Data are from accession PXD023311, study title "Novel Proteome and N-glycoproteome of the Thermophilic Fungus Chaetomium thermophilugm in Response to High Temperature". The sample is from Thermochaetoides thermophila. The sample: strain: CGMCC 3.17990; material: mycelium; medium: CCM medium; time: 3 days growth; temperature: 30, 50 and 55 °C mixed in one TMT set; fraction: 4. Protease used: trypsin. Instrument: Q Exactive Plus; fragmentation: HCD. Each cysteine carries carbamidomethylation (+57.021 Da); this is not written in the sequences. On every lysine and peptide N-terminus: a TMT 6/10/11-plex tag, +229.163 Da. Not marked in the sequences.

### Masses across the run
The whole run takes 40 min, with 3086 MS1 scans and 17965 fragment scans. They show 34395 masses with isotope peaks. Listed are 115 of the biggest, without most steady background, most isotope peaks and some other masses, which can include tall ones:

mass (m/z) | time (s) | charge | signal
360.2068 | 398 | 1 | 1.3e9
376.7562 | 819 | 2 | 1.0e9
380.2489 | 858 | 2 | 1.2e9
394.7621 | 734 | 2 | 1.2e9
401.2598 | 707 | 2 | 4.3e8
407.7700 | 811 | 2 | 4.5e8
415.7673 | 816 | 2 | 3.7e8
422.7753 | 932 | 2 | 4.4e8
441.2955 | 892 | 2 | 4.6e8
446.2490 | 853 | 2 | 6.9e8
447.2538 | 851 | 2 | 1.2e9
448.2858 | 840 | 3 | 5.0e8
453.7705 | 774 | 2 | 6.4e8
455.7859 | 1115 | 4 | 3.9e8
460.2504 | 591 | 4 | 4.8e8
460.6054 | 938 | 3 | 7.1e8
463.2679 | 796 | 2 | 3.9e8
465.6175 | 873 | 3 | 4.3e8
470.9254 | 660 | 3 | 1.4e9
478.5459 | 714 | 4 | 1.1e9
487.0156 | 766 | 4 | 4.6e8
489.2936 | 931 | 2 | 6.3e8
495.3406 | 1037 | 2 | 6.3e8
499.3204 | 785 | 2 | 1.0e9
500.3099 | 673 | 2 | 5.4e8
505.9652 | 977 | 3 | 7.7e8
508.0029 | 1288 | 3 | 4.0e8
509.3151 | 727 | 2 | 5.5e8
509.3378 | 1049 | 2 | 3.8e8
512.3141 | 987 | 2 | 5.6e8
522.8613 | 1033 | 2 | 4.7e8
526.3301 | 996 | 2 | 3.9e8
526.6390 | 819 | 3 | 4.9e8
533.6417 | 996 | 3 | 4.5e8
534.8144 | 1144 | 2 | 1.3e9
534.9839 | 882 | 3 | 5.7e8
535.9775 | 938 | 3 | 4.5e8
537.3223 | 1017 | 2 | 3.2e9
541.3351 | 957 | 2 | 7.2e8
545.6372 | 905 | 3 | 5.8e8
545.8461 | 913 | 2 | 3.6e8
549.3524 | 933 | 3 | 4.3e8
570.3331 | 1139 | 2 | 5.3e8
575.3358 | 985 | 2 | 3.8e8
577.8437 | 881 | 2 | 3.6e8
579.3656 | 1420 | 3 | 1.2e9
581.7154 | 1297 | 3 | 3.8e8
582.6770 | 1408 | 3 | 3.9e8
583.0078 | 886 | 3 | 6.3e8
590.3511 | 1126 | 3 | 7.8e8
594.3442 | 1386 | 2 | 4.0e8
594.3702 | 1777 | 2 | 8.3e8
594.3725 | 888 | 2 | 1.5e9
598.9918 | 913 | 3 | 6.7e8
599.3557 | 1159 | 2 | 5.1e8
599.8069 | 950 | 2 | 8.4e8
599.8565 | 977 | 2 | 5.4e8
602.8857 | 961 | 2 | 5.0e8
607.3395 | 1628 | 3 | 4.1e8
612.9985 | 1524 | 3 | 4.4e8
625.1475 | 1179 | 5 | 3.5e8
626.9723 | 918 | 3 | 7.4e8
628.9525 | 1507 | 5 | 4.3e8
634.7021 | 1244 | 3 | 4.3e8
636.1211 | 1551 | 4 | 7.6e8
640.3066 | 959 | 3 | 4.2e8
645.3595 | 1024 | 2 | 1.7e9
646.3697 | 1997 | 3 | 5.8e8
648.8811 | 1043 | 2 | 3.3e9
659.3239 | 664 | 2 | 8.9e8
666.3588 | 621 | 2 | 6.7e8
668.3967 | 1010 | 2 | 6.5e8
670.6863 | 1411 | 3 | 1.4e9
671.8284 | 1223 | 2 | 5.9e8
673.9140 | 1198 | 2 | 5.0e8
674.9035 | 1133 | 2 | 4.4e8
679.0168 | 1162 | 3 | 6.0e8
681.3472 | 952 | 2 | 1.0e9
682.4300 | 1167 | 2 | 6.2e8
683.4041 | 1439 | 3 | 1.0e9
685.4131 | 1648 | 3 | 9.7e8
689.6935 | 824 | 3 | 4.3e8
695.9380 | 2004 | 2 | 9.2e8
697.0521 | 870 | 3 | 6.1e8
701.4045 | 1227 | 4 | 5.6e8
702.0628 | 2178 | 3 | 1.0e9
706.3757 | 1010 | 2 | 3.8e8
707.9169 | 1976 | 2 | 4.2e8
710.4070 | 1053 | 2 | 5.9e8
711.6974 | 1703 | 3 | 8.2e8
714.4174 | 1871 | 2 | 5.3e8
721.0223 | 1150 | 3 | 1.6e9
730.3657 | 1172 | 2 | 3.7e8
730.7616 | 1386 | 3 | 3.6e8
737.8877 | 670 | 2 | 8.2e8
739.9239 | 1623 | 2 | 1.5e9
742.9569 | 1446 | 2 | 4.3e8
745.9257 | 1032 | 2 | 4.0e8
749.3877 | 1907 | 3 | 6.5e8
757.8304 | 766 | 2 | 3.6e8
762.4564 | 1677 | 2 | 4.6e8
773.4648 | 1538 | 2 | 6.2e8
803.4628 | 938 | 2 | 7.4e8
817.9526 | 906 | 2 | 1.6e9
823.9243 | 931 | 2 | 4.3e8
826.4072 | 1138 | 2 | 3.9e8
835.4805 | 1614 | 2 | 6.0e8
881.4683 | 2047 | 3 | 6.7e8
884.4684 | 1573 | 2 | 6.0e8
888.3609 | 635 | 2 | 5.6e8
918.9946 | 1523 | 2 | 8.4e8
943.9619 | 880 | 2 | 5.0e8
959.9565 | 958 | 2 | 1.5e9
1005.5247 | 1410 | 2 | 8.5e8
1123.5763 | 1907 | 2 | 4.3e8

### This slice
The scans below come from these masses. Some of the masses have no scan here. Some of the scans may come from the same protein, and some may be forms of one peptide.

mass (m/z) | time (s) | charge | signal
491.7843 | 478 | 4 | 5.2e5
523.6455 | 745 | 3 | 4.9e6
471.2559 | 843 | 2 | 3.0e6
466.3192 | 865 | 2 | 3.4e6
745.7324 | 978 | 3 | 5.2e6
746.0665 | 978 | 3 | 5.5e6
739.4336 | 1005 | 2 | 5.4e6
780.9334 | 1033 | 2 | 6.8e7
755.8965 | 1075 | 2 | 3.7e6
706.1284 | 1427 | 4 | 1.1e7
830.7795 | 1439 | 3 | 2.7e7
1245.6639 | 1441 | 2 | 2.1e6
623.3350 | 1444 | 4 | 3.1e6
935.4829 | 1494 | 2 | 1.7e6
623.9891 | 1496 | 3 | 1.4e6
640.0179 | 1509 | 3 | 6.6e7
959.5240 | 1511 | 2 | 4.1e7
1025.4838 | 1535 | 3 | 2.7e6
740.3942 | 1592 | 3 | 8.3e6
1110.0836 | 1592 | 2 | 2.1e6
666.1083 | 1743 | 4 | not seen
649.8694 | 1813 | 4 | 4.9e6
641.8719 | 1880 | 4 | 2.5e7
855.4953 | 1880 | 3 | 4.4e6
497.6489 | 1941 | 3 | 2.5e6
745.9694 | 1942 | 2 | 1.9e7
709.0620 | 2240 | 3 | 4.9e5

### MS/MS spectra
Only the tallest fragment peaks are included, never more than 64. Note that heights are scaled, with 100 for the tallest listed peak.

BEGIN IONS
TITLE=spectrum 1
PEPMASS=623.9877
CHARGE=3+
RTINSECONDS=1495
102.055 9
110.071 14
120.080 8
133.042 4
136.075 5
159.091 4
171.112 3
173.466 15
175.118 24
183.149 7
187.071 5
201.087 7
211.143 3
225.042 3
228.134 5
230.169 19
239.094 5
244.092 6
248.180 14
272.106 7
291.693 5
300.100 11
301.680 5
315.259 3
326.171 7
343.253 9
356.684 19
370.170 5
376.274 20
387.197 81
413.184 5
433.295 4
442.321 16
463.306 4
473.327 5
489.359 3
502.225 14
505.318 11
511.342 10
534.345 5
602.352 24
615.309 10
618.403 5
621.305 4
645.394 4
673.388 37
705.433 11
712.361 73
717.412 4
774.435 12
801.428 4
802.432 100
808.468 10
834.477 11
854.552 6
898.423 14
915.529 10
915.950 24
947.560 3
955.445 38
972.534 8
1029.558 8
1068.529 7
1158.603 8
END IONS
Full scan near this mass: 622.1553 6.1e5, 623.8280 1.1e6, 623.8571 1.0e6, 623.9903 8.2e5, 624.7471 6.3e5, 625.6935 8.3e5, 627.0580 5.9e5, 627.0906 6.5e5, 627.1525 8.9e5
Peak identities:
- y1, 175.118
- y3, 387.197
- y4, 502.225
- y5, 615.309
- y6, 712.361
- y6++, 356.684
- y8, 898.423
- y9, 955.445
- y10, 1068.529
- b1, 343.253
- b2, 442.321
- b3, 602.352
- b4, 673.388
- b5, 802.432
- b7, 972.534
- b8, 1029.558
- b9, 1158.603
- y3-NH3, 370.170
- a1, 315.259
- a4, 645.394
- a5, 774.435
- int(LG), 171.112
- int(PL-CO), 183.149
- int(GE), 187.071
- int(AE), 201.087
- int(PL), 211.143
- int(LGG), 228.134
- int(GGE), 244.092
- int(PLD), 326.171
- Imm-E, 102.055
- Imm-C(cam), 133.042
- whole tag, 230.169
Rank 1: IVCAELGGEPLDPDR (99%)
From: 5'-Nucleotidase C-terminal domain-containing protein (CTHT_0064850, G0SG31, Chaetomium thermophilum)

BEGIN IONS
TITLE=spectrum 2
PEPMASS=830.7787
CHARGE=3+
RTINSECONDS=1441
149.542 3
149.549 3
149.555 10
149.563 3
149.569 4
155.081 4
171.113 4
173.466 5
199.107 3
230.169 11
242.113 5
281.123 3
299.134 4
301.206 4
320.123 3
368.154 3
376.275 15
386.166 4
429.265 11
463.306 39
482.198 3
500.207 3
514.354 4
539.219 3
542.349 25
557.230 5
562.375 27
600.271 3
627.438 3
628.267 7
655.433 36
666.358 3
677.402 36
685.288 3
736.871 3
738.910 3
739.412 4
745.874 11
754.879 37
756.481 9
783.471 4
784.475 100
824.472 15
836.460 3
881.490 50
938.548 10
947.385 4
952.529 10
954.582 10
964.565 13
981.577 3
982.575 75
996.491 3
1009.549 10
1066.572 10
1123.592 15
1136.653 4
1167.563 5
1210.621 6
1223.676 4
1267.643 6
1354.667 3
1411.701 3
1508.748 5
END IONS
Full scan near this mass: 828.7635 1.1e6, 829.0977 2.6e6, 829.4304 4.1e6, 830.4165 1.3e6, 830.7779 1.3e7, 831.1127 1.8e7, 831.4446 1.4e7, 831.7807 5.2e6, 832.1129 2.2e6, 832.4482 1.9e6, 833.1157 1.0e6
Peak identities:
- y1, 376.275
- y2, 463.306
- y3, 562.375
- y4, 677.402
- y5, 824.472
- y6, 881.490
- y7, 952.529
- y8, 1009.549
- y9, 1066.572
- y10, 1123.592
- y11, 1210.621
- y12, 1267.643
- y13, 1354.667
- y14, 1411.701
- y15, 1508.748
- y15++, 754.879
- b1, 301.206
- b2, 429.265
- b3, 542.349
- b4, 655.433
- b5, 784.475
- b7, 982.575
- b9, 1136.653
- b10, 1223.676
- y15-H2O++, 745.874
- b7-H2O, 964.565
- a3, 514.354
- a4, 627.438
- a5, 756.481
- a7, 954.582
- int(PG), 155.081
- int(PT-CO), 171.113
- int(PT), 199.107
- int(PGS), 242.113
- int(PGSG), 299.134
- int(GFD), 320.123
- int(PGSGS), 386.166
- whole tag, 230.169
Rank 1: AQLLEPTPGSGSGGGAGFDVSK (99%)
From: Putative GTP-binding protein (CTHT_0028660, G0S7S6, Chaetomium thermophilum)

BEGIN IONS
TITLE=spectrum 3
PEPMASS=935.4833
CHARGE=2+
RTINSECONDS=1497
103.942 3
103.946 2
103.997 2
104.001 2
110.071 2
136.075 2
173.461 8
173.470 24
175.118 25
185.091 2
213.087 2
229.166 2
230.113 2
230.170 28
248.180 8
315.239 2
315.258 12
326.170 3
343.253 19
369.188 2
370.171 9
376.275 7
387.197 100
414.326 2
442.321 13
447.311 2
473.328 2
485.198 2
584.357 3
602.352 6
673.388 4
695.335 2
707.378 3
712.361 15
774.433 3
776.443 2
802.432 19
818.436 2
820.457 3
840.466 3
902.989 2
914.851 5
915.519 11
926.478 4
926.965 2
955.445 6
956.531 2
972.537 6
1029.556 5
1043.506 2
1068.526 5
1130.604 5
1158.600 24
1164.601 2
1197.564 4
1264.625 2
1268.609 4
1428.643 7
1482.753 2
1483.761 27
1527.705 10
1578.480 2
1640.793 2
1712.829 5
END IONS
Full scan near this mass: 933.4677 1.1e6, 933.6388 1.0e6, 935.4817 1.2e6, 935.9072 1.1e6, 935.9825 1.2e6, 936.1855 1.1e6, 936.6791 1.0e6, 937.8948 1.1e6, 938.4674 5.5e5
The same neutral mass as scan 1, at another charge and at about the same time. Shared peaks include scan 1's b7, b8, b9, y1, y3, y6, y9 and y10.
Peak identities:
- y1, 175.118
- y3, 387.197
- y6, 712.361
- y9, 955.445
- y10, 1068.526
- y11, 1197.564
- y12, 1268.609
- y13, 1428.643
- y14, 1527.705
- b1, 343.253
- b2, 442.321
- b3, 602.352
- b4, 673.388
- b5, 802.432
- b6, 915.519
- b7, 972.537
- b8, 1029.556
- b9, 1158.600
- b12, 1483.761
- y3-H2O, 369.188
- y3-NH3, 370.171
- y4-NH3, 485.198
- y6-NH3, 695.335
- a1, 315.258
- a2, 414.326
- a5, 774.433
- a9, 1130.604
- parent-H2O++, 926.478
- parent-NH3++, 926.965
- int(DP-CO), 185.091
- int(DP), 213.087
- int(PLD), 326.170
- whole tag, 230.170
Rank 1: IVCAELGGEPLDPDR (99%)
From: 5'-Nucleotidase C-terminal domain-containing protein (CTHT_0064850, G0SG31, Chaetomium thermophilum)

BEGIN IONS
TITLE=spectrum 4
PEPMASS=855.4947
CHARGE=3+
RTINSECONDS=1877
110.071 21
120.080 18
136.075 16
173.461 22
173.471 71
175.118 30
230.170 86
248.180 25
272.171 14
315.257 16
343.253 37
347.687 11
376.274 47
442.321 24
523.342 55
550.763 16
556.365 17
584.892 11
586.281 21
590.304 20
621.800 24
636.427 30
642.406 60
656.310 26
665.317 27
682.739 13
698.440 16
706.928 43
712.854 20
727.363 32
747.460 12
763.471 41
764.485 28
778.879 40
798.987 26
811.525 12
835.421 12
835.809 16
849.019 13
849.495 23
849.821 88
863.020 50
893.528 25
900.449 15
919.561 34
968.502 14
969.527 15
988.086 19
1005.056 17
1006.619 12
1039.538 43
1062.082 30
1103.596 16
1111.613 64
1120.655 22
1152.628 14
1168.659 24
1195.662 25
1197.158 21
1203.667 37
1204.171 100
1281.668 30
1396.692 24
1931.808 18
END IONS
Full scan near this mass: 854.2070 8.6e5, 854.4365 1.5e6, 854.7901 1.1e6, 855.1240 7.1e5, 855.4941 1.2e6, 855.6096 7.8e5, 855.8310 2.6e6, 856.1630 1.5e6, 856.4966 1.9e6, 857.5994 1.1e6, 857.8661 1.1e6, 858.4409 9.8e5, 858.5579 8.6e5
Peak identities:
- y1, 175.118
- y5, 590.304
- y6, 727.363
- y8, 968.502
- y9, 1039.538
- y10, 1152.628
- y11, 1281.668
- y12, 1396.692
- y15++, 969.527
- y16++, 1005.056
- y17++, 1062.082
- y18++, 1111.613
- b1, 343.253
- b2, 442.321
- b3, 556.365
- b5, 698.440
- b6, 811.525
- b7++, 584.892
- b8++, 642.406
- b9++, 706.928
- b10++, 763.471
- b11++, 798.987
- b12++, 863.020
- b13++, 919.561
- b14++, 988.086
- a1, 315.257
- parent-H2O+++, 849.495
- parent-NH3+++, 849.821
- Imm-H, 110.071
- whole tag, 230.170
Rank 1: LVNAALKDEIAQIHAWSAR (99%)
From: BolA domain-containing protein (CTHT_0016950, G0S2E5, Chaetomium thermophilum)

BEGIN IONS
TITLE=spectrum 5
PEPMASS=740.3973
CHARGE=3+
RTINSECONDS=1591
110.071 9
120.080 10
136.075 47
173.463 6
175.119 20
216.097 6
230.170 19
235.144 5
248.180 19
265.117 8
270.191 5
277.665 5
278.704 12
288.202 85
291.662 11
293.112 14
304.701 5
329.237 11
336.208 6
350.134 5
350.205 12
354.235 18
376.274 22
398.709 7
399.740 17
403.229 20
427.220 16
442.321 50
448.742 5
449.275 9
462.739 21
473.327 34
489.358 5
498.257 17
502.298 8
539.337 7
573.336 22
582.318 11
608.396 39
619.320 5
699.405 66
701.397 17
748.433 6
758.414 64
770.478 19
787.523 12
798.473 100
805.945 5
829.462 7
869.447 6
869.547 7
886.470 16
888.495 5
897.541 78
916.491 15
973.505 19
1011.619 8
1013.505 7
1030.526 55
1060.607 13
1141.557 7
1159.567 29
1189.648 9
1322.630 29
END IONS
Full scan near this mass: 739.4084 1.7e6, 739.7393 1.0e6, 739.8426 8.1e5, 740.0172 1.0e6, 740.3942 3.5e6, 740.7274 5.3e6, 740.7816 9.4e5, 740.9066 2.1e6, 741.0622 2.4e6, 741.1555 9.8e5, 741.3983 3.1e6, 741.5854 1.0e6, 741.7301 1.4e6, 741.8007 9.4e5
Peak identities:
- y1, 175.119
- y2, 288.202
- y3, 403.229
- y4, 502.298
- y5, 573.336
- y6, 701.397
- y7, 758.414
- y8, 886.470
- y9, 973.505
- y10, 1030.526
- y11, 1159.567
- y12, 1322.630
- b1, 329.237
- b2, 442.321
- b4, 699.405
- b5, 798.473
- b6, 897.541
- b7, 1060.607
- b8, 1189.648
- y2-H2O, 270.191
- y8-NH3, 869.447
- y10-NH3, 1013.505
- y11-H2O, 1141.557
- a5, 770.478
- a6, 869.547
- int(SQ), 216.097
- int(YE-CO), 265.117
- int(YE), 293.112
- int(YEG), 350.134
- Imm-Y, 136.075
- whole tag, 230.170
Rank 1: VLPCVVYEGSQGQAVDIR (90%)
From: Iron-sulfur cluster assembly factor IBA57 homolog, mitochondrial (CTHT_0070650, G0SHN3, Chaetomium thermophilum)

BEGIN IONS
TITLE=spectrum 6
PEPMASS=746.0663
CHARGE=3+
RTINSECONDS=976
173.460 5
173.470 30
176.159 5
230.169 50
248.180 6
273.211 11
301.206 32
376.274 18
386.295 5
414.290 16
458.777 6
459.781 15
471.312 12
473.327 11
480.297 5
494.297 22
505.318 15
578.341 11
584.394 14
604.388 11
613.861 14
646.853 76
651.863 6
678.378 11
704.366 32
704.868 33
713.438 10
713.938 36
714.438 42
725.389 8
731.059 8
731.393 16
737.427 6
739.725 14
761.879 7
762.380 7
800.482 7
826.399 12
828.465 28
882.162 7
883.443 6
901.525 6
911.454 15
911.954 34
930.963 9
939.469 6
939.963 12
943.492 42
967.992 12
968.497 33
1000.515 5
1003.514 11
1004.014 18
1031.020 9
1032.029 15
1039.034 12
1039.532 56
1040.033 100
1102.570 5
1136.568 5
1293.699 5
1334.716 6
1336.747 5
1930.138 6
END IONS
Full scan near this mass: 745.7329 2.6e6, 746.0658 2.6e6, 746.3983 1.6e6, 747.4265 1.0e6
Peak identities:
- y1, 376.274
- y2, 505.318
- y3, 604.388
- y6++, 459.781
- y10++, 646.853
- y11++, 704.366
- y12++, 761.879
- y13++, 826.399
- y15++, 911.454
- y16++, 967.992
- b1, 301.206
- b2, 414.290
- b3, 471.312
- b4, 584.394
- b5, 713.438
- b6, 828.465
- b7, 943.492
- b8, 1000.515
- y5-NH3, 800.482
- y6-NH3, 901.525
- a1, 273.211
- a2, 386.295
- parent-H2O+++, 739.725
- whole tag, 230.169
- y11++ isotope, 704.868
- b5 isotope, 714.438
- y12++ isotope, 762.380
- y15++ isotope, 911.954
- y16++ isotope, 968.497
Rank 1: ALGIEDDGTSETGRVEK picked at isotope +1 (99%)
From: ATP-dependent (S)-NAD(P)H-hydrate dehydratase (CTHT_0073020, G0SHQ7, Chaetomium thermophilum)

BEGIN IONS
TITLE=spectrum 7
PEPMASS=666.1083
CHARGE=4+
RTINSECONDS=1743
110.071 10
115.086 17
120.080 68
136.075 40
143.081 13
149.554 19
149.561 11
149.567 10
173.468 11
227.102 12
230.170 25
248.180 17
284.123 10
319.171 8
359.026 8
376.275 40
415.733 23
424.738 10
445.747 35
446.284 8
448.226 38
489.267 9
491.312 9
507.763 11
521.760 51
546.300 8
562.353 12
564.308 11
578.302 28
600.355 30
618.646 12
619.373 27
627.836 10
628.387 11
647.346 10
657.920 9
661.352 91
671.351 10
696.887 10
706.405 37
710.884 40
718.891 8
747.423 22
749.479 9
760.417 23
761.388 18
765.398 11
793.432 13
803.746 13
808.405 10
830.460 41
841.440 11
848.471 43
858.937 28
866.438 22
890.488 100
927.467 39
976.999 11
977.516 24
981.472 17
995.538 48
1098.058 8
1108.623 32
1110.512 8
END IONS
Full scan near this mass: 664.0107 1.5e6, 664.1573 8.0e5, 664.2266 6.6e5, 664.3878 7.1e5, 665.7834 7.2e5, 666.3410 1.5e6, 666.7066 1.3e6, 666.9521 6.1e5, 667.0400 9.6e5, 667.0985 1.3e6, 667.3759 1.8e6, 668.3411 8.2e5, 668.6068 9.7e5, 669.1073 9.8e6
Peak identities:
- y1, 376.275
- y2, 562.353
- y3, 619.373
- y4, 706.405
- y5, 866.438
- b7++, 446.284
- b11++, 661.352
- b12++, 710.884
- b13++, 760.417
- Imm-H, 110.071
- Imm-Y, 136.075
- whole tag, 230.170
Rank 1: VGLGHVVADEDVVYICSGWK (90%)
From: Putative GTP-binding protein (CTHT_0028660, G0S7S6, Chaetomium thermophilum)

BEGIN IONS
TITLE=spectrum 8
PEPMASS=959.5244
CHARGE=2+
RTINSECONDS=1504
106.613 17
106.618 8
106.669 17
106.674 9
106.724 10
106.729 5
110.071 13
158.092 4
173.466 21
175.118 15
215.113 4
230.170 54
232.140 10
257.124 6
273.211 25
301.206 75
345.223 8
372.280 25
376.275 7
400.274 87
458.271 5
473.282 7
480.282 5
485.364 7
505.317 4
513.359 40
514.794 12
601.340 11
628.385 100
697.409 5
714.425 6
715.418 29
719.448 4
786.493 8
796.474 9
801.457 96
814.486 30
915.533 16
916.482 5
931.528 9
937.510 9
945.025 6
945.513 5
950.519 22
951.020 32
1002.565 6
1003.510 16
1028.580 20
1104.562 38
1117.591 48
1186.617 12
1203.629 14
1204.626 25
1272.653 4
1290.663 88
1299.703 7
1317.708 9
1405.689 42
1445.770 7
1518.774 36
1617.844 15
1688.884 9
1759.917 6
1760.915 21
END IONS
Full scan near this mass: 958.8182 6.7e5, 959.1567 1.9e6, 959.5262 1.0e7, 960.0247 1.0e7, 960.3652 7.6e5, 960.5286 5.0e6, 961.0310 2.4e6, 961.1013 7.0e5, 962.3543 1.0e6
Peak identities:
- y1, 175.118
- y2, 232.140
- y3, 345.223
- y4, 473.282
- y5, 601.340
- y6, 714.425
- y7, 801.457
- y8, 916.482
- y9, 1003.510
- y10, 1104.562
- y11, 1203.629
- y12, 1290.663
- y13, 1405.689
- y14, 1518.774
- y15, 1617.844
- b1, 301.206
- b2, 400.274
- b3, 513.359
- b4, 628.385
- b5, 715.418
- b6, 814.486
- b7, 915.533
- b8, 1002.565
- b9, 1117.591
- b10, 1204.626
- b11, 1317.708
- b12, 1445.770
- y1-NH3, 158.092
- y2-NH3, 215.113
- y12-H2O, 1272.653
- b5-H2O, 697.409
- b6-H2O, 796.474
- b10-H2O, 1186.617
- b11-H2O, 1299.703
- a1, 273.211
- a2, 372.280
- a3, 485.364
- a6, 786.493
- parent-H2O++, 950.519
- parent-NH3++, 951.020
- int(QQ), 257.124
- whole tag, 230.170
Rank 1: AVIDSVTSDSIQQIGR (99%)
From: Branched-chain amino acid aminotransferase-like protein (CTHT_0055720, G0SC31, Chaetomium thermophilum)

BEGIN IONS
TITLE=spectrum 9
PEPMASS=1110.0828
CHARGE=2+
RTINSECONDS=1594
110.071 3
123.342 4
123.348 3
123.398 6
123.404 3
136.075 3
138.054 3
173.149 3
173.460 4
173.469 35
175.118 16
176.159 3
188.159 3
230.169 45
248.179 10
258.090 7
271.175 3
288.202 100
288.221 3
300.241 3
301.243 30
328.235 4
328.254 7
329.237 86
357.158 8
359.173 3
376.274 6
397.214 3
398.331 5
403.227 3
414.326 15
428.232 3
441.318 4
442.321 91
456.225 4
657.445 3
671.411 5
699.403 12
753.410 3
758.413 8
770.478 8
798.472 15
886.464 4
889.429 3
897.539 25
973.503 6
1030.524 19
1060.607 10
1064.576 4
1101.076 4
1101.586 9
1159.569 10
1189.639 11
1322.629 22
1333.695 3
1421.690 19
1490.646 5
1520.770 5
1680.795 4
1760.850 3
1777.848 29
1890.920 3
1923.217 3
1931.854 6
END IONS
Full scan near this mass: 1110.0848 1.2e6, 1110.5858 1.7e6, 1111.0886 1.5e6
The same neutral mass as scan 5, at another charge and at about the same time. Recurring here: that scan's y2, y3, y7, y8, y9, y10, y11 and y12.
Peak identities:
- y1, 175.118
- y2, 288.202
- y3, 403.227
- y7, 758.413
- y8, 886.464
- y9, 973.503
- y10, 1030.524
- y11, 1159.569
- y12, 1322.629
- y13, 1421.690
- y14, 1520.770
- y15, 1680.795
- y16, 1777.848
- y16++, 889.429
- y17, 1890.920
- b1, 329.237
- b2, 442.321
- b4, 699.403
- b5, 798.472
- b6, 897.539
- b7, 1060.607
- b8, 1189.639
- b10, 1333.695
- y2-NH3, 271.175
- a1, 301.243
- a2, 414.326
- a4, 671.411
- a5, 770.478
- parent-H2O++, 1101.076
- int(PC), 258.090
- int(PCV), 357.158
- int(CVV), 359.173
- int(PCVV), 456.225
- Imm-Y, 136.075
- whole tag, 230.169
- parent-H2O++ isotope, 1101.586
Rank 1: VLPCVVYEGSQGQAVDIR (99%)
From: Iron-sulfur cluster assembly factor IBA57 homolog, mitochondrial (CTHT_0070650, G0SHN3, Chaetomium thermophilum)

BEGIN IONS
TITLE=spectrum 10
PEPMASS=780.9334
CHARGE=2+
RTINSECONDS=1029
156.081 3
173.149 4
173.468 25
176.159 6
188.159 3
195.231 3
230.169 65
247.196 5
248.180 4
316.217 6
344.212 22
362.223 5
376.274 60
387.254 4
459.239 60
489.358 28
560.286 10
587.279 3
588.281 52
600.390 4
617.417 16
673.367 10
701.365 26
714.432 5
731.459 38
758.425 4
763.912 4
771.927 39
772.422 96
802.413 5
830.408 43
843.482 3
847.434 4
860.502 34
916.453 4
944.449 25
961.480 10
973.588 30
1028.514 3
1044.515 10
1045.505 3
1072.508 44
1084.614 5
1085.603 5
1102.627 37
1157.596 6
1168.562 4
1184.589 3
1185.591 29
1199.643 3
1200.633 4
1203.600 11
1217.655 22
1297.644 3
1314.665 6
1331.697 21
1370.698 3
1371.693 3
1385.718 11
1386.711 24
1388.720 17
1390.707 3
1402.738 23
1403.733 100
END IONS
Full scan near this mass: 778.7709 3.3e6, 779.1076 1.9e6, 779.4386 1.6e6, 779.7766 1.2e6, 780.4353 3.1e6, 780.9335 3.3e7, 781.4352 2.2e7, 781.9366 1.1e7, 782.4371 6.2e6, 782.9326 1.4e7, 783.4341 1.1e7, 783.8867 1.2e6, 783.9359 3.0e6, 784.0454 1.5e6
Peak identities:
- y1, 376.274
- y2, 489.358
- y3, 617.417
- y4, 731.459
- y5, 860.502
- y6, 973.588
- y7, 1102.627
- y8, 1217.655
- b1, 344.212
- b2, 459.239
- b3, 588.281
- b4, 701.365
- b5, 830.408
- b6, 944.449
- b7, 1072.508
- b8, 1185.591
- y3-NH3, 600.390
- y4-NH3, 714.432
- y5-NH3, 843.482
- y7-H2O, 1084.614
- y7-NH3, 1085.603
- y8-H2O, 1199.643
- y8-NH3, 1200.633
- b8-NH3, 1168.562
- a1, 316.217
- a3, 560.286
- a4, 673.367
- a5, 802.413
- a6, 916.453
- a7, 1044.515
- a8, 1157.596
- parent-H2O++, 771.927
- parent-NH3++, 772.422
- whole tag, 230.169
Rank 1: NDEIENQLK (99%)
From: Uncharacterized protein (CTHT_0022920, G0S4I2, Chaetomium thermophilum)

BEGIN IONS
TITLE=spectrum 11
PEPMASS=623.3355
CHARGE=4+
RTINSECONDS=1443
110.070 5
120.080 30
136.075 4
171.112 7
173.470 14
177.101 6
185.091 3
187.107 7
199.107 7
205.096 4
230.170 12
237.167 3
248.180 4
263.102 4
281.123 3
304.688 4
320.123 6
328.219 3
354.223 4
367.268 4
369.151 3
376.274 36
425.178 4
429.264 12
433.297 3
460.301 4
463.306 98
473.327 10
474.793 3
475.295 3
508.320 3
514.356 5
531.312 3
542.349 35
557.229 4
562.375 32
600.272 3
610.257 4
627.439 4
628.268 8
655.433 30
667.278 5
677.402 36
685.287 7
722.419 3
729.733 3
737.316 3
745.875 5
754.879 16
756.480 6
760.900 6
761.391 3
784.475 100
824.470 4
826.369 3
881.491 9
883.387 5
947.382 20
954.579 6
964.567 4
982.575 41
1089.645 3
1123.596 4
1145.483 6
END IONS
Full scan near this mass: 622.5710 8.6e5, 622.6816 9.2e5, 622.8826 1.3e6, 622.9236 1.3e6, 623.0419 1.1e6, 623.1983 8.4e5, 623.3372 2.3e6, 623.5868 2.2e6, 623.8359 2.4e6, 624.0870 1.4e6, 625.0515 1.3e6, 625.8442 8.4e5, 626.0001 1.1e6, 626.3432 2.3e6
Same neutral mass as scan 2, at another charge and at about the same time. Shared peaks include that scan's y1, y2, y3, y4, y5, y6, y10 and y15++.
Peak identities:
- y1, 376.274
- y2, 463.306
- y3, 562.375
- y4, 677.402
- y5, 824.470
- y6, 881.491
- y10, 1123.596
- y15++, 754.879
- b2, 429.264
- b3, 542.349
- b4, 655.433
- b5, 784.475
- b7, 982.575
- y15-H2O++, 745.875
- b7-H2O, 964.567
- a3, 514.356
- a4, 627.439
- a5, 756.480
- a7, 954.579
- int(PT-CO), 171.112
- int(GF-CO), 177.101
- int(VS), 187.107
- int(PT), 199.107
- int(GF), 205.096
- int(FD), 263.102
- int(GFD), 320.123
- Imm-F, 120.080
- whole tag, 230.170
Rank 1: AQLLEPTPGSGSGGGAGFDVSK (99%)
From: Putative GTP-binding protein (CTHT_0028660, G0S7S6, Chaetomium thermophilum)

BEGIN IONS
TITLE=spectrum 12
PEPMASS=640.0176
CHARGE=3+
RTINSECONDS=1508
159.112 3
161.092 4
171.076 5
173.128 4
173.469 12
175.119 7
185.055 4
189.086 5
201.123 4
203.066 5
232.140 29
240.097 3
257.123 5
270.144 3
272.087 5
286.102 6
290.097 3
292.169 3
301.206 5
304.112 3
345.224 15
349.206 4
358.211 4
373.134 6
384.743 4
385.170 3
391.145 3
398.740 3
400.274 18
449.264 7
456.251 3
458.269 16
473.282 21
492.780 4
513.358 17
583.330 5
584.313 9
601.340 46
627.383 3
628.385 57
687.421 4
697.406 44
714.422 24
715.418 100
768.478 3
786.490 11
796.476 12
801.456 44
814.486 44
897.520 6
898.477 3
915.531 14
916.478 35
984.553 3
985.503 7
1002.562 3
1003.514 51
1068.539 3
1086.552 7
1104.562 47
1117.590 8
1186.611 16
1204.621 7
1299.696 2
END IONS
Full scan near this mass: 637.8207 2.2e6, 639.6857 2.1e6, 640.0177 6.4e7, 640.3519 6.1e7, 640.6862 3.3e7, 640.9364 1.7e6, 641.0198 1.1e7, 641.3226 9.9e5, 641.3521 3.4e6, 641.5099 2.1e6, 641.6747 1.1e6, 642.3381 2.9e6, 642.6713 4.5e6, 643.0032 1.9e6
Same neutral mass as scan 8, at another charge and at about the same time. Recurring here: scan 8's y3, y4, y5, y6, y7, y8, y9 and y10.
Peak identities:
- y1, 175.119
- y2, 232.140
- y3, 345.224
- y4, 473.282
- y5, 601.340
- y6, 714.422
- y7, 801.456
- y8, 916.478
- y9, 1003.514
- y10, 1104.562
- b1, 301.206
- b2, 400.274
- b3, 513.358
- b4, 628.385
- b5, 715.418
- b6, 814.486
- b7, 915.531
- b8, 1002.562
- b9, 1117.590
- b10, 1204.621
- y4-NH3, 456.251
- y5-NH3, 584.313
- y6-NH3++, 349.206
- y8-H2O, 898.477
- y9-H2O, 985.503
- y10-H2O, 1086.552
- b5-H2O, 697.406
- b6-H2O, 796.476
- b7-H2O, 897.520
- b8-H2O, 984.553
- b10-H2O, 1186.611
- b11-H2O, 1299.696
- a5, 687.421
- a6, 786.490
- int(TS-CO), 161.092
- int(TS-H2O), 171.076
- int(VT-CO), 173.128
- int(DS-H2O), 185.055
- int(TS), 189.086
- int(VT), 201.123
- int(DS), 203.066
- int(QQ), 257.123
- int(SDS-H2O), 272.087
- int(TSD-H2O), 286.102
- int(SDS), 290.097
- int(TSD), 304.112
- int(TSDS), 391.145
Rank 1: AVIDSVTSDSIQQIGR (99%)
From: Branched-chain amino acid aminotransferase-like protein (CTHT_0055720, G0SC31, Chaetomium thermophilum)

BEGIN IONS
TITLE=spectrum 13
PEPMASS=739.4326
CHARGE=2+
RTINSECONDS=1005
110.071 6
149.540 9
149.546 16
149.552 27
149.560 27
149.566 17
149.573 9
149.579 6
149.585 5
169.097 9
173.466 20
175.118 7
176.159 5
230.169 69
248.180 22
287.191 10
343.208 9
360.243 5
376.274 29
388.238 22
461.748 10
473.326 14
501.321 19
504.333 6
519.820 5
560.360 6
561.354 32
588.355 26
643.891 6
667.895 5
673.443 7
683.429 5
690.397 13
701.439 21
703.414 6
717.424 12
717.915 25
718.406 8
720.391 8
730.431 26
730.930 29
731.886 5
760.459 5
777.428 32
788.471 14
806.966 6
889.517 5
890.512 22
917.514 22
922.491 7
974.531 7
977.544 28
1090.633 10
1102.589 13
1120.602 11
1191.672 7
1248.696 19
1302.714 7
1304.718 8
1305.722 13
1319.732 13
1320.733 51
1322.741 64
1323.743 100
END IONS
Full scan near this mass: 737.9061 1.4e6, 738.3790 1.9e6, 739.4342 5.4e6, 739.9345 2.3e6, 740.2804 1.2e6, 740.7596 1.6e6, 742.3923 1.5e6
Peak identities:
- y1, 376.274
- y2, 504.333
- y3, 561.354
- y4, 690.397
- y5, 777.428
- y6, 890.512
- y7, 977.544
- y8, 1090.633
- y9, 1191.672
- b1, 287.191
- b2, 388.238
- b3, 501.321
- b4, 588.355
- b5, 701.439
- b6, 788.471
- b7, 917.514
- b8, 974.531
- b9, 1102.589
- b5-H2O, 683.429
- a2, 360.243
- a3, 473.326
- a4, 560.360
- a5, 673.443
- a7, 889.517
- parent-H2O++, 730.431
- whole tag, 230.169
- parent-H2O++ isotope, 730.930
Rank 1: GTLSLSEGQK (99%)
From: Non-structural maintenance of chromosomes element 1 homolog (CTHT_0038170, G0S8A9, Chaetomium thermophilum)

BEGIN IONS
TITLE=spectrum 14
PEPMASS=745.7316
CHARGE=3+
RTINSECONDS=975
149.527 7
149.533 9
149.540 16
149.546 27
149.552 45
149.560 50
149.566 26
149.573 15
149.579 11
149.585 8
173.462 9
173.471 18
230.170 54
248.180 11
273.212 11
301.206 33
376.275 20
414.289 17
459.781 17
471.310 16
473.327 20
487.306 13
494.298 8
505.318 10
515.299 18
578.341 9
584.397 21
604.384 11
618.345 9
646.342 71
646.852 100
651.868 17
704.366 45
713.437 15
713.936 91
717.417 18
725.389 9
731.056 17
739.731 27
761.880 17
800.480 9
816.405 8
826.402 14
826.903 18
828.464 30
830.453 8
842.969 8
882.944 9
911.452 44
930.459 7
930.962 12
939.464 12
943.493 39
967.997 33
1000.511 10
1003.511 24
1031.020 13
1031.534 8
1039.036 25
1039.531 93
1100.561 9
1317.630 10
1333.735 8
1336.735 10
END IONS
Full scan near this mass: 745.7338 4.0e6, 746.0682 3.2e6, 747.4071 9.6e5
Peak identities:
- y1, 376.275
- y2, 505.318
- y3, 604.384
- y6++, 459.781
- y9++, 618.345
- y10++, 646.852
- y11++, 704.366
- y12++, 761.880
- y13++, 826.402
- y14++, 882.944
- y15++, 911.452
- y16++, 967.997
- b1, 301.206
- b2, 414.289
- b3, 471.310
- b4, 584.397
- b5, 713.437
- b6, 828.464
- b7, 943.493
- b8, 1000.511
- b11, 1317.630
- b14++, 816.405
- b16++, 930.459
- y2-H2O, 487.306
- y5-NH3, 800.480
- y7-H2O++, 515.299
- a1, 273.212
- parent-H2O+++, 739.731
- whole tag, 230.170
- y13++ isotope, 826.903
- b16++ isotope, 930.962
Rank 1: ALGIEDDGTSETGRVEK (99%)
From: ATP-dependent (S)-NAD(P)H-hydrate dehydratase (CTHT_0073020, G0SHQ7, Chaetomium thermophilum)

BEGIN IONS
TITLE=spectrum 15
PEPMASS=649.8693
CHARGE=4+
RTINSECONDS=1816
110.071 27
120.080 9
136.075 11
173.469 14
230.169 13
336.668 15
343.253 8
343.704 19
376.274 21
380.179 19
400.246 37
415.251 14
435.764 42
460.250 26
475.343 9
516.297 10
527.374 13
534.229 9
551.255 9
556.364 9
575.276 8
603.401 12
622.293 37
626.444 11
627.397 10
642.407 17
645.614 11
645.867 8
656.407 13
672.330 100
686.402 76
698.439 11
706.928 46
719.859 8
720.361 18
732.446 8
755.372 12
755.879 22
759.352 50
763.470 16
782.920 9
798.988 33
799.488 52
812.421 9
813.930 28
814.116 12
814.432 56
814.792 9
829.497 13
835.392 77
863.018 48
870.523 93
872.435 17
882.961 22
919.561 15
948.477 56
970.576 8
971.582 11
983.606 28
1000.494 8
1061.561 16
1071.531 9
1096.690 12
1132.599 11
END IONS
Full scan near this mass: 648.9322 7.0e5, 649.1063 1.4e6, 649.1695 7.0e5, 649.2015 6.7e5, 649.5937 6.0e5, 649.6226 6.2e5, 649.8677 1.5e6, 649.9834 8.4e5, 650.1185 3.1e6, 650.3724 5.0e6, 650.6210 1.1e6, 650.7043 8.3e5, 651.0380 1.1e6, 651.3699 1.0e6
Against scan 4, the neutral mass is about 31.99 Da heavier. Shared peaks include scan 4's b3, b5, b8++, b9++, b10++, b11++, b12++ and b13++. Moved by the same mass: that scan's y5 to 622.293, y6 to 759.352, y8 to 1000.494, y9 to 1071.531.
Peak identities:
- y4, 551.255
- y5, 622.293
- y6, 759.352
- y6++, 380.179
- y7, 872.435
- y8, 1000.494
- y9, 1071.531
- b1, 343.253
- b3, 556.364
- b4, 627.397
- b5, 698.439
- b8++, 642.407
- b9++, 706.928
- b10++, 763.470
- b11++, 798.988
- b12++, 863.018
- b13++, 919.561
- y4-NH3, 534.229
- parent-NH3++++, 645.614
- Imm-H, 110.071
- whole tag, 230.169
- parent-NH3++++ isotope, 645.867
- b11++ isotope, 799.488
Rank 1: LVNAALKDEIAQIHAW(diox)SAR (85%); or other (15%)
From: BolA domain-containing protein (CTHT_0016950, G0S2E5, Chaetomium thermophilum)

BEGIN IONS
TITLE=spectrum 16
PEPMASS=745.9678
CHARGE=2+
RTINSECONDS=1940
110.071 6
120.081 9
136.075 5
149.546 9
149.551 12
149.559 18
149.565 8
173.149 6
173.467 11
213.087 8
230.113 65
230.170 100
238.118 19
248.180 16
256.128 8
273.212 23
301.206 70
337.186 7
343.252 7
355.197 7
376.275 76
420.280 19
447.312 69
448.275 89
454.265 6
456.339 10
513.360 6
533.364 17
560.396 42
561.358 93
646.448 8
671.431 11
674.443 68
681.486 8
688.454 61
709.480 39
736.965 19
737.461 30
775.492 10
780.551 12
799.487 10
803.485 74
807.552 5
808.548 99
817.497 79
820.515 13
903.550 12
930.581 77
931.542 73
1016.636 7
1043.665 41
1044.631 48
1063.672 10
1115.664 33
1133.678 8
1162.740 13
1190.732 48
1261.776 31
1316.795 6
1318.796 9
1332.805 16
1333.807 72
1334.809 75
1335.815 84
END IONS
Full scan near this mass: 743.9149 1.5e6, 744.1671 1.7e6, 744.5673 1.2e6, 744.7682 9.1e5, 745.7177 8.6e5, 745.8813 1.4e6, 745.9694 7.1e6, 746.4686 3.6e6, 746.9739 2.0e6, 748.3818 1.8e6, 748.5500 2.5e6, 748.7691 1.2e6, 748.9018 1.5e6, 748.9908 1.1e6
Peak identities:
- y1, 376.275
- y2, 447.312
- y3, 560.396
- y4, 688.454
- y5, 817.497
- y6, 930.581
- y7, 1043.665
- y8, 1190.732
- b1, 301.206
- b2, 448.275
- b3, 561.358
- b4, 674.443
- b5, 803.485
- b6, 931.542
- b7, 1044.631
- b8, 1115.664
- y4-NH3, 671.431
- y5-H2O, 799.487
- a1, 273.212
- a2, 420.280
- a3, 533.364
- a4, 646.448
- a5, 775.492
- a6, 903.550
- a7, 1016.636
- parent-H2O++, 736.965
- parent-NH3++, 737.461
- Imm-F, 120.081
- whole tag, 230.170
Rank 1: AFLLEQLAK (99%)
From: HMG box domain-containing protein (CTHT_0026170, G0S6B6, Chaetomium thermophilum)

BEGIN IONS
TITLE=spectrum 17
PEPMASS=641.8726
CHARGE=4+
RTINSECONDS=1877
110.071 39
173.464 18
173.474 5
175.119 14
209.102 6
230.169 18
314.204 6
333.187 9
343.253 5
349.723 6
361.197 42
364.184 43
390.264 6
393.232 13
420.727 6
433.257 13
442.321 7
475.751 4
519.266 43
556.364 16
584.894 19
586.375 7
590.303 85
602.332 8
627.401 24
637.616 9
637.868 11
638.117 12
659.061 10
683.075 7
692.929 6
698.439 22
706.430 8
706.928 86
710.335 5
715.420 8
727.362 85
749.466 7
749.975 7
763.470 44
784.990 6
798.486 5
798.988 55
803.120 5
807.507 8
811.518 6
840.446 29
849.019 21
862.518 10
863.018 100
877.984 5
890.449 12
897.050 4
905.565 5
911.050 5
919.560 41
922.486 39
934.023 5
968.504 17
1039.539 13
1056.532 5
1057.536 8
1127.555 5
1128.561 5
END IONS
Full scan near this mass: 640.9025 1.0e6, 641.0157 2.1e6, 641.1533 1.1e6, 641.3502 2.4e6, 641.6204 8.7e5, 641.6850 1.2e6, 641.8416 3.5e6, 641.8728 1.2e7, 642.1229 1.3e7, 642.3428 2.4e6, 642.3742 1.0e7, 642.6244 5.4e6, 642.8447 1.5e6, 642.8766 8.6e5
Same neutral mass as scan 4, at another charge and at about the same time. Shared peaks include that scan's b11++, b12++, b13++, y1, y5, y6, y8 and y9.
Peak identities:
- y1, 175.119
- y3, 333.187
- y4, 519.266
- y5, 590.303
- y6, 727.362
- y6++, 364.184
- y7, 840.446
- y7++, 420.727
- y8, 968.504
- y9, 1039.539
- y14++, 934.023
- b1, 343.253
- b2, 442.321
- b3, 556.364
- b4, 627.401
- b5, 698.439
- b6, 811.518
- b7++, 584.894
- b9++, 706.928
- b10++, 763.470
- b11++, 798.988
- b12++, 863.018
- b13++, 919.560
- b14+++, 659.061
- y6-NH3, 710.335
- y8-H2O++, 475.751
- b13-NH3++, 911.050
- parent-NH3++++, 637.616
- int(HA), 209.102
- int(LKD), 586.375
- int(KDE), 602.332
- int(LKDE), 715.420
- Imm-H, 110.071
- whole tag, 230.169
- parent-NH3++++ isotope, 637.868
- parent-NH3++++ 2nd isotope, 638.117
Rank 1: LVNAALKDEIAQIHAWSAR (99%)
From: BolA domain-containing protein (CTHT_0016950, G0S2E5, Chaetomium thermophilum)

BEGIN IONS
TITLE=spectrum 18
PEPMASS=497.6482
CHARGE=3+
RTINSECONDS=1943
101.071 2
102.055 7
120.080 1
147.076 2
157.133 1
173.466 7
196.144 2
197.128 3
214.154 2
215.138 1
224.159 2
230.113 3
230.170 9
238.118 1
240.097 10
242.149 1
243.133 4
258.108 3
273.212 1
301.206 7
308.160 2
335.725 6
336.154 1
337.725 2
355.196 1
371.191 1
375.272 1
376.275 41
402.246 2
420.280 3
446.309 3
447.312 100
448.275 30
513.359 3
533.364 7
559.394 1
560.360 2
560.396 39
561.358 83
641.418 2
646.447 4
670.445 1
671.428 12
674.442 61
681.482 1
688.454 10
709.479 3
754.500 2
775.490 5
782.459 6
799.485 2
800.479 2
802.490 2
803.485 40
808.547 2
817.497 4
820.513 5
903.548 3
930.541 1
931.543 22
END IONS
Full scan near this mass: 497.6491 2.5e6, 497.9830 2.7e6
The same neutral mass as scan 16, at another charge and at about the same time. Recurring here: that scan's b4, b5, b6, y1, y2, y3, y4 and y5.
Peak identities:
- y1, 376.275
- y2, 447.312
- y2++, 224.159
- y3, 560.396
- y4, 688.454
- y5, 817.497
- b1, 301.206
- b2, 448.275
- b3, 561.358
- b4, 674.442
- b5, 803.485
- b6, 931.543
- y4-H2O, 670.445
- y4-NH3, 671.428
- y5-H2O, 799.485
- a1, 273.212
- a2, 420.280
- a3, 533.364
- a4, 646.447
- a5, 775.490
- a6, 903.548
- int(QL-CO), 214.154
- int(LE-CO), 215.138
- int(EQ-CO), 230.113
- int(EQ-H2O), 240.097
- int(QL), 242.149
- int(LE), 243.133
- int(EQ), 258.108
- int(LEQ), 371.191
- Imm-Q, 101.071
- Imm-E, 102.055
- Imm-F, 120.080
- whole tag, 230.170
Rank 1: AFLLEQLAK (99%)
From: HMG box domain-containing protein (CTHT_0026170, G0S6B6, Chaetomium thermophilum)

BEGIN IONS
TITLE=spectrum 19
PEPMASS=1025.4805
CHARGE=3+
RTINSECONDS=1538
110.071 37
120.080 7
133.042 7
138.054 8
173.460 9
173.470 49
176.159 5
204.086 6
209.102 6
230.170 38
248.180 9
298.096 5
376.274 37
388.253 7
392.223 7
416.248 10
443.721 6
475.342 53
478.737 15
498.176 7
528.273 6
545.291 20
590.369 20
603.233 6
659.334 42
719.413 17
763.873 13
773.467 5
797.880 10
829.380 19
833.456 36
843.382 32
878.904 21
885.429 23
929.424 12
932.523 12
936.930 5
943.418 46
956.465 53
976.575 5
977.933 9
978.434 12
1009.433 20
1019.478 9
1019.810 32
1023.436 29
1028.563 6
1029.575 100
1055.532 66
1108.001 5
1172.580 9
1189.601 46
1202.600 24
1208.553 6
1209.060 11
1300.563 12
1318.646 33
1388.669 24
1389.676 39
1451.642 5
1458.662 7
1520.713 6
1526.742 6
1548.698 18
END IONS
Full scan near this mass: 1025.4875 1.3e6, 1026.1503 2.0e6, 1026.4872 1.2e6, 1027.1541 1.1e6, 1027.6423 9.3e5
Peak identities:
- y1, 376.274
- y2, 475.342
- y3, 590.369
- y4, 719.413
- y5, 833.456
- y6, 932.523
- y7, 1029.575
- y8, 1189.601
- y9, 1318.646
- y10, 1389.676
- y11, 1526.742
- y11++, 763.873
- y14++, 936.930
- y19++, 1208.553
- b1, 416.248
- b2, 545.291
- b3, 659.334
- b5, 885.429
- b6, 956.465
- b7, 1055.532
- b8, 1202.600
- b10, 1388.669
- b11, 1548.698
- b12++, 843.382
- b13++, 878.904
- b14++, 943.418
- b15++, 1023.436
- b20++, 1300.563
- y8-NH3, 1172.580
- a1, 388.253
- parent-H2O+++, 1019.478
- parent-NH3+++, 1019.810
- int(HA), 209.102
- int(CH), 298.096
- int(ECHA), 498.176
- Imm-H, 110.071
- Imm-F, 120.080
- Imm-C(cam), 133.042
- whole tag, 230.170
- y19++ isotope, 1209.060
Rank 1: WENPEAVFGECHAECPVNEDVK (99%)
From: DUF1996 domain-containing protein (CTHT_0027450, G0S751, Chaetomium thermophilum)

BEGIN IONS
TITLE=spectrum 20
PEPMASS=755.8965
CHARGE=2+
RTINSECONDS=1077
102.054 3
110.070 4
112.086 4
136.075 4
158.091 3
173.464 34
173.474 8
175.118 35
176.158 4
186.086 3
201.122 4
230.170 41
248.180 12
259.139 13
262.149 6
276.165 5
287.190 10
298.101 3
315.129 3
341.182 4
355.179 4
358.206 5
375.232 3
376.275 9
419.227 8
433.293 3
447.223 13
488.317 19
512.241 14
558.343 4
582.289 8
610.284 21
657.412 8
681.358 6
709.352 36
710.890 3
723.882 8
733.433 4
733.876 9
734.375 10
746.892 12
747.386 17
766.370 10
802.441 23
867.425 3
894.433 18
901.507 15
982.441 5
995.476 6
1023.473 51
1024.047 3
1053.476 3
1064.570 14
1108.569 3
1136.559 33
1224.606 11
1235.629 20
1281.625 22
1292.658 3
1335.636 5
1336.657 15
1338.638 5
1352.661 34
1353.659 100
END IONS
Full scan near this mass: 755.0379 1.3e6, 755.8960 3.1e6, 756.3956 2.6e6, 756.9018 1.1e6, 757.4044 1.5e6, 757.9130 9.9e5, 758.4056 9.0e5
Peak identities:
- y1, 175.118
- y2, 276.165
- y3, 375.232
- y4, 488.317
- y7, 802.441
- y8, 901.507
- y9, 1064.570
- y10, 1224.606
- b1, 287.190
- b2, 447.223
- b3, 610.284
- b4, 709.352
- b5, 766.370
- b6, 894.433
- b7, 1023.473
- b8, 1136.559
- b9, 1235.629
- b10, 1336.657
- y1-NH3, 158.091
- y2-NH3, 259.139
- y3-NH3, 358.206
- a2, 419.227
- a3, 582.289
- a4, 681.358
- a7, 995.476
- a8, 1108.569
- parent-H2O++, 746.892
- parent-NH3++, 747.386
- int(GQ), 186.086
- int(VT), 201.122
- int(GQE), 315.129
- Imm-E, 102.054
- Imm-R-NH3, 112.086
- Imm-Y, 136.075
- whole tag, 230.170
Rank 1: GCYVGQELVTR (99%)
From: Iron-sulfur cluster assembly factor IBA57 homolog, mitochondrial (CTHT_0070650, G0SHN3, Chaetomium thermophilum)

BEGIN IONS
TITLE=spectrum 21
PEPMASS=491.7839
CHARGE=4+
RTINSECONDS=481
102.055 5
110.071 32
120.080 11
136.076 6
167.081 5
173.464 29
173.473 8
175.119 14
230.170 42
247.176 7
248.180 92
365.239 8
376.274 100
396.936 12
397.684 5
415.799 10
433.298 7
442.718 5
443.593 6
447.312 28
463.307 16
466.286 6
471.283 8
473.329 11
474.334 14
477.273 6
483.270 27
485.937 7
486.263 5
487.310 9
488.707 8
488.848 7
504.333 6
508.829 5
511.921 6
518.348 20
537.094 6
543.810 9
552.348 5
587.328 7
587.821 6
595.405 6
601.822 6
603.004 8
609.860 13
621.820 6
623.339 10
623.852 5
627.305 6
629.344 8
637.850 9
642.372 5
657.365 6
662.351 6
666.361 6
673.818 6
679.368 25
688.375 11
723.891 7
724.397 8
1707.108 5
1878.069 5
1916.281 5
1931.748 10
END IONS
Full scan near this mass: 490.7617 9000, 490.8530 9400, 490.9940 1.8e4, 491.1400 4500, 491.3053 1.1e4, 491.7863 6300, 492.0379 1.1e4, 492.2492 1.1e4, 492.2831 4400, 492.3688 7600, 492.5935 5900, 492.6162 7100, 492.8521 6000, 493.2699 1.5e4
Peak identities: -
Rank 1: no confident match

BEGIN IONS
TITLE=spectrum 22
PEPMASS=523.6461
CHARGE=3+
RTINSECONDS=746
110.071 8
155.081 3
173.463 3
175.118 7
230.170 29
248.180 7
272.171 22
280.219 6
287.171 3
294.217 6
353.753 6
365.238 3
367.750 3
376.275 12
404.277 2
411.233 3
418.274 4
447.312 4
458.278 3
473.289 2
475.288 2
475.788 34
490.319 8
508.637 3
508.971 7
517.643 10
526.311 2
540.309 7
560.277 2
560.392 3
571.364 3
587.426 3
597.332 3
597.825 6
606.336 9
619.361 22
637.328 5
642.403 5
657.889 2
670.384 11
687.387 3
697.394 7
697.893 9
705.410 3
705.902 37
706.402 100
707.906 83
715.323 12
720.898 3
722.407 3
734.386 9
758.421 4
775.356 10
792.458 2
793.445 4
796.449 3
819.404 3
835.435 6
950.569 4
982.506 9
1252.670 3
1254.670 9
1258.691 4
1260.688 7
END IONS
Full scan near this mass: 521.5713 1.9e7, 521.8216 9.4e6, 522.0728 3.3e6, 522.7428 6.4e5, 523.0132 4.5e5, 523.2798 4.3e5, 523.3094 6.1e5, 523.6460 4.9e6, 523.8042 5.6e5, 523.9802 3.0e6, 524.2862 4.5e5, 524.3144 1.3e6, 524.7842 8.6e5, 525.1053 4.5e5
Peak identities:
- y1, 376.275
- y2, 490.319
- y3, 619.361
- y4, 734.386
- y5, 835.435
- y6, 982.506
- b1, 587.426
- b1++, 294.217
- b2++, 367.750
- b3++, 418.274
- b4, 950.569
- b4++, 475.788
- b5++, 540.309
- b6++, 597.332
- y2-NH3, 473.289
- parent-H2O+++, 517.643
- whole tag, 230.170
Rank 1: KFTDENK (99%)
From: Chromatin modification-related protein EAF3 (CTHT_0015920, G0S243, Chaetomium thermophilum)

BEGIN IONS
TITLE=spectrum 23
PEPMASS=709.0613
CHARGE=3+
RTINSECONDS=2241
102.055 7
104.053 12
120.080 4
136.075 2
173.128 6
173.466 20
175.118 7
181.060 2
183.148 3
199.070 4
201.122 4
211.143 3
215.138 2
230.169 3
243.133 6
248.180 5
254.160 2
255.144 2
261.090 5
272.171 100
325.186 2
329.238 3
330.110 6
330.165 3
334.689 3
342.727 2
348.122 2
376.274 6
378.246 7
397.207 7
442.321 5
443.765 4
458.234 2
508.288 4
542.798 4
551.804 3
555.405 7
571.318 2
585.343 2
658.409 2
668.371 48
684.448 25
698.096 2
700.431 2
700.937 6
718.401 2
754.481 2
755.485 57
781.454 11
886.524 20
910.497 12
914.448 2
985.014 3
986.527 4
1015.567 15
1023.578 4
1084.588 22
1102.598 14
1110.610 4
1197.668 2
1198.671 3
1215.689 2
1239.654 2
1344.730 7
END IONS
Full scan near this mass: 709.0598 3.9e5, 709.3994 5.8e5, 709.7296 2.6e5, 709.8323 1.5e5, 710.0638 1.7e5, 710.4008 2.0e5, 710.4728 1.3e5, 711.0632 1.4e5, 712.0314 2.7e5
Peak identities:
- y1, 175.118
- y2, 272.171
- y4, 458.234
- y5, 571.318
- y6, 668.371
- y6++, 334.689
- y7, 781.454
- y8, 910.497
- y9, 1023.578
- y10, 1110.610
- y11, 1239.654
- b1, 329.238
- b2, 442.321
- b3, 555.405
- b4, 684.448
- b5, 755.485
- b6, 886.524
- b7, 1015.567
- b8, 1102.598
- b9, 1215.689
- b10, 1344.730
- y2-H2O, 254.160
- y2-NH3, 255.144
- b8-H2O, 1084.588
- b9-H2O, 1197.668
- int(SL-CO), 173.128
- int(IP-CO), 183.148
- int(SL), 201.122
- int(IP), 211.143
- int(LE-CO), 215.138
- int(LE), 243.133
- int(ME), 261.090
- int(MES-H2O), 330.110
- int(ESL), 330.165
- int(MES), 348.122
- int(PLAD), 397.207
- Imm-E, 102.055
- Imm-M, 104.053
- whole tag, 230.169
- b9-H2O isotope, 1198.671
Rank 1: VILEAMESLEIPLADPR (99%)
From: Uncharacterized protein (CTHT_0022920, G0S4I2, Chaetomium thermophilum)

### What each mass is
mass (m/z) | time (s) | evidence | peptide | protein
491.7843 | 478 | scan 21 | unassigned | -
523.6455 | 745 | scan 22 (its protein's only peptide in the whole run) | KFTDENK | Chromatin modification-related protein EAF3 (G0S243) (rests on one peptide)
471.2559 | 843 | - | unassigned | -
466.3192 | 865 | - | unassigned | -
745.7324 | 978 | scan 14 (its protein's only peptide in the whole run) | ALGIEDDGTSETGRVEK | ATP-dependent (S)-NAD(P)H-hydrate dehydratase (G0SHQ7) (rests on one peptide)
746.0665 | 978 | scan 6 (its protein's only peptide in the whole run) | ALGIEDDGTSETGRVEK picked at isotope +1 | ATP-dependent (S)-NAD(P)H-hydrate dehydratase (G0SHQ7) (rests on one peptide)
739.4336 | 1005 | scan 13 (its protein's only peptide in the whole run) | GTLSLSEGQK | Non-structural maintenance of chromosomes element 1 homolog (G0S8A9) (rests on one peptide)
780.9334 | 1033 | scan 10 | NDEIENQLK | Uncharacterized protein (G0S4I2)
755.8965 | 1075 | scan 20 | GCYVGQELVTR | Iron-sulfur cluster assembly factor IBA57 homolog, mitochondrial (G0SHN3)
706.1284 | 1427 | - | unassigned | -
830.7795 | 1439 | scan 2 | AQLLEPTPGSGSGGGAGFDVSK | Putative GTP-binding protein (G0S7S6)
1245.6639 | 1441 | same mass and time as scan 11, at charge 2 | AQLLEPTPGSGSGGGAGFDVSK | Putative GTP-binding protein (G0S7S6)
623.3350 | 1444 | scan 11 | AQLLEPTPGSGSGGGAGFDVSK | Putative GTP-binding protein (G0S7S6)
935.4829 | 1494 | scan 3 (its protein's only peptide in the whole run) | IVCAELGGEPLDPDR | 5'-Nucleotidase C-terminal domain-containing protein (G0SG31) (rests on one peptide)
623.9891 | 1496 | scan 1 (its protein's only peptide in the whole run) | IVCAELGGEPLDPDR | 5'-Nucleotidase C-terminal domain-containing protein (G0SG31) (rests on one peptide)
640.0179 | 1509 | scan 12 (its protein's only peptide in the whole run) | AVIDSVTSDSIQQIGR | Branched-chain amino acid aminotransferase-like protein (G0SC31) (rests on one peptide)
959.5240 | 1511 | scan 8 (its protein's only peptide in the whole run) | AVIDSVTSDSIQQIGR | Branched-chain amino acid aminotransferase-like protein (G0SC31) (rests on one peptide)
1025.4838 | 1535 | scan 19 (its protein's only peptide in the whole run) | WENPEAVFGECHAECPVNEDVK | DUF1996 domain-containing protein (G0S751) (rests on one peptide)
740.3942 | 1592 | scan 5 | VLPCVVYEGSQGQAVDIR | Iron-sulfur cluster assembly factor IBA57 homolog, mitochondrial (G0SHN3)
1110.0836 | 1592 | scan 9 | VLPCVVYEGSQGQAVDIR | Iron-sulfur cluster assembly factor IBA57 homolog, mitochondrial (G0SHN3)
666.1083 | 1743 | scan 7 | VGLGHVVADEDVVYICSGWK | Putative GTP-binding protein (G0S7S6)
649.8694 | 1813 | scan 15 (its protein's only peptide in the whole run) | LVNAALKDEIAQIHAW(diox)SAR | BolA domain-containing protein (G0S2E5) (rests on one peptide)
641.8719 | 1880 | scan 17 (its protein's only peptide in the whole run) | LVNAALKDEIAQIHAWSAR | BolA domain-containing protein (G0S2E5) (rests on one peptide)
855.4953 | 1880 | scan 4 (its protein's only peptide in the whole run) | LVNAALKDEIAQIHAWSAR | BolA domain-containing protein (G0S2E5) (rests on one peptide)
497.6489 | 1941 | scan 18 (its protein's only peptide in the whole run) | AFLLEQLAK | HMG box domain-containing protein (G0S6B6) (rests on one peptide)
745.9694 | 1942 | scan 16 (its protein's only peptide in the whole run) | AFLLEQLAK | HMG box domain-containing protein (G0S6B6) (rests on one peptide)
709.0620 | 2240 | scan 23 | VILEAMESLEIPLADPR | Uncharacterized protein (G0S4I2)

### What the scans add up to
- Scans 2, 7 and 11: 2 peptides of Putative GTP-binding protein (CTHT_0028660, G0S7S6, Chaetomium thermophilum). These scans cover residues 40-61 and 351-370 of its 371 residues.
- Scans 5, 9 and 20: 2 peptides of Iron-sulfur cluster assembly factor IBA57 homolog, mitochondrial (CTHT_0070650, G0SHN3, Chaetomium thermophilum). These scans cover residues 303-313 and 324-341 of its 476 residues.
- Scans 10 and 23: 2 peptides of Uncharacterized protein (CTHT_0022920, G0S4I2, Chaetomium thermophilum). These scans cover residues 16-24 and 83-99 of its 353 residues.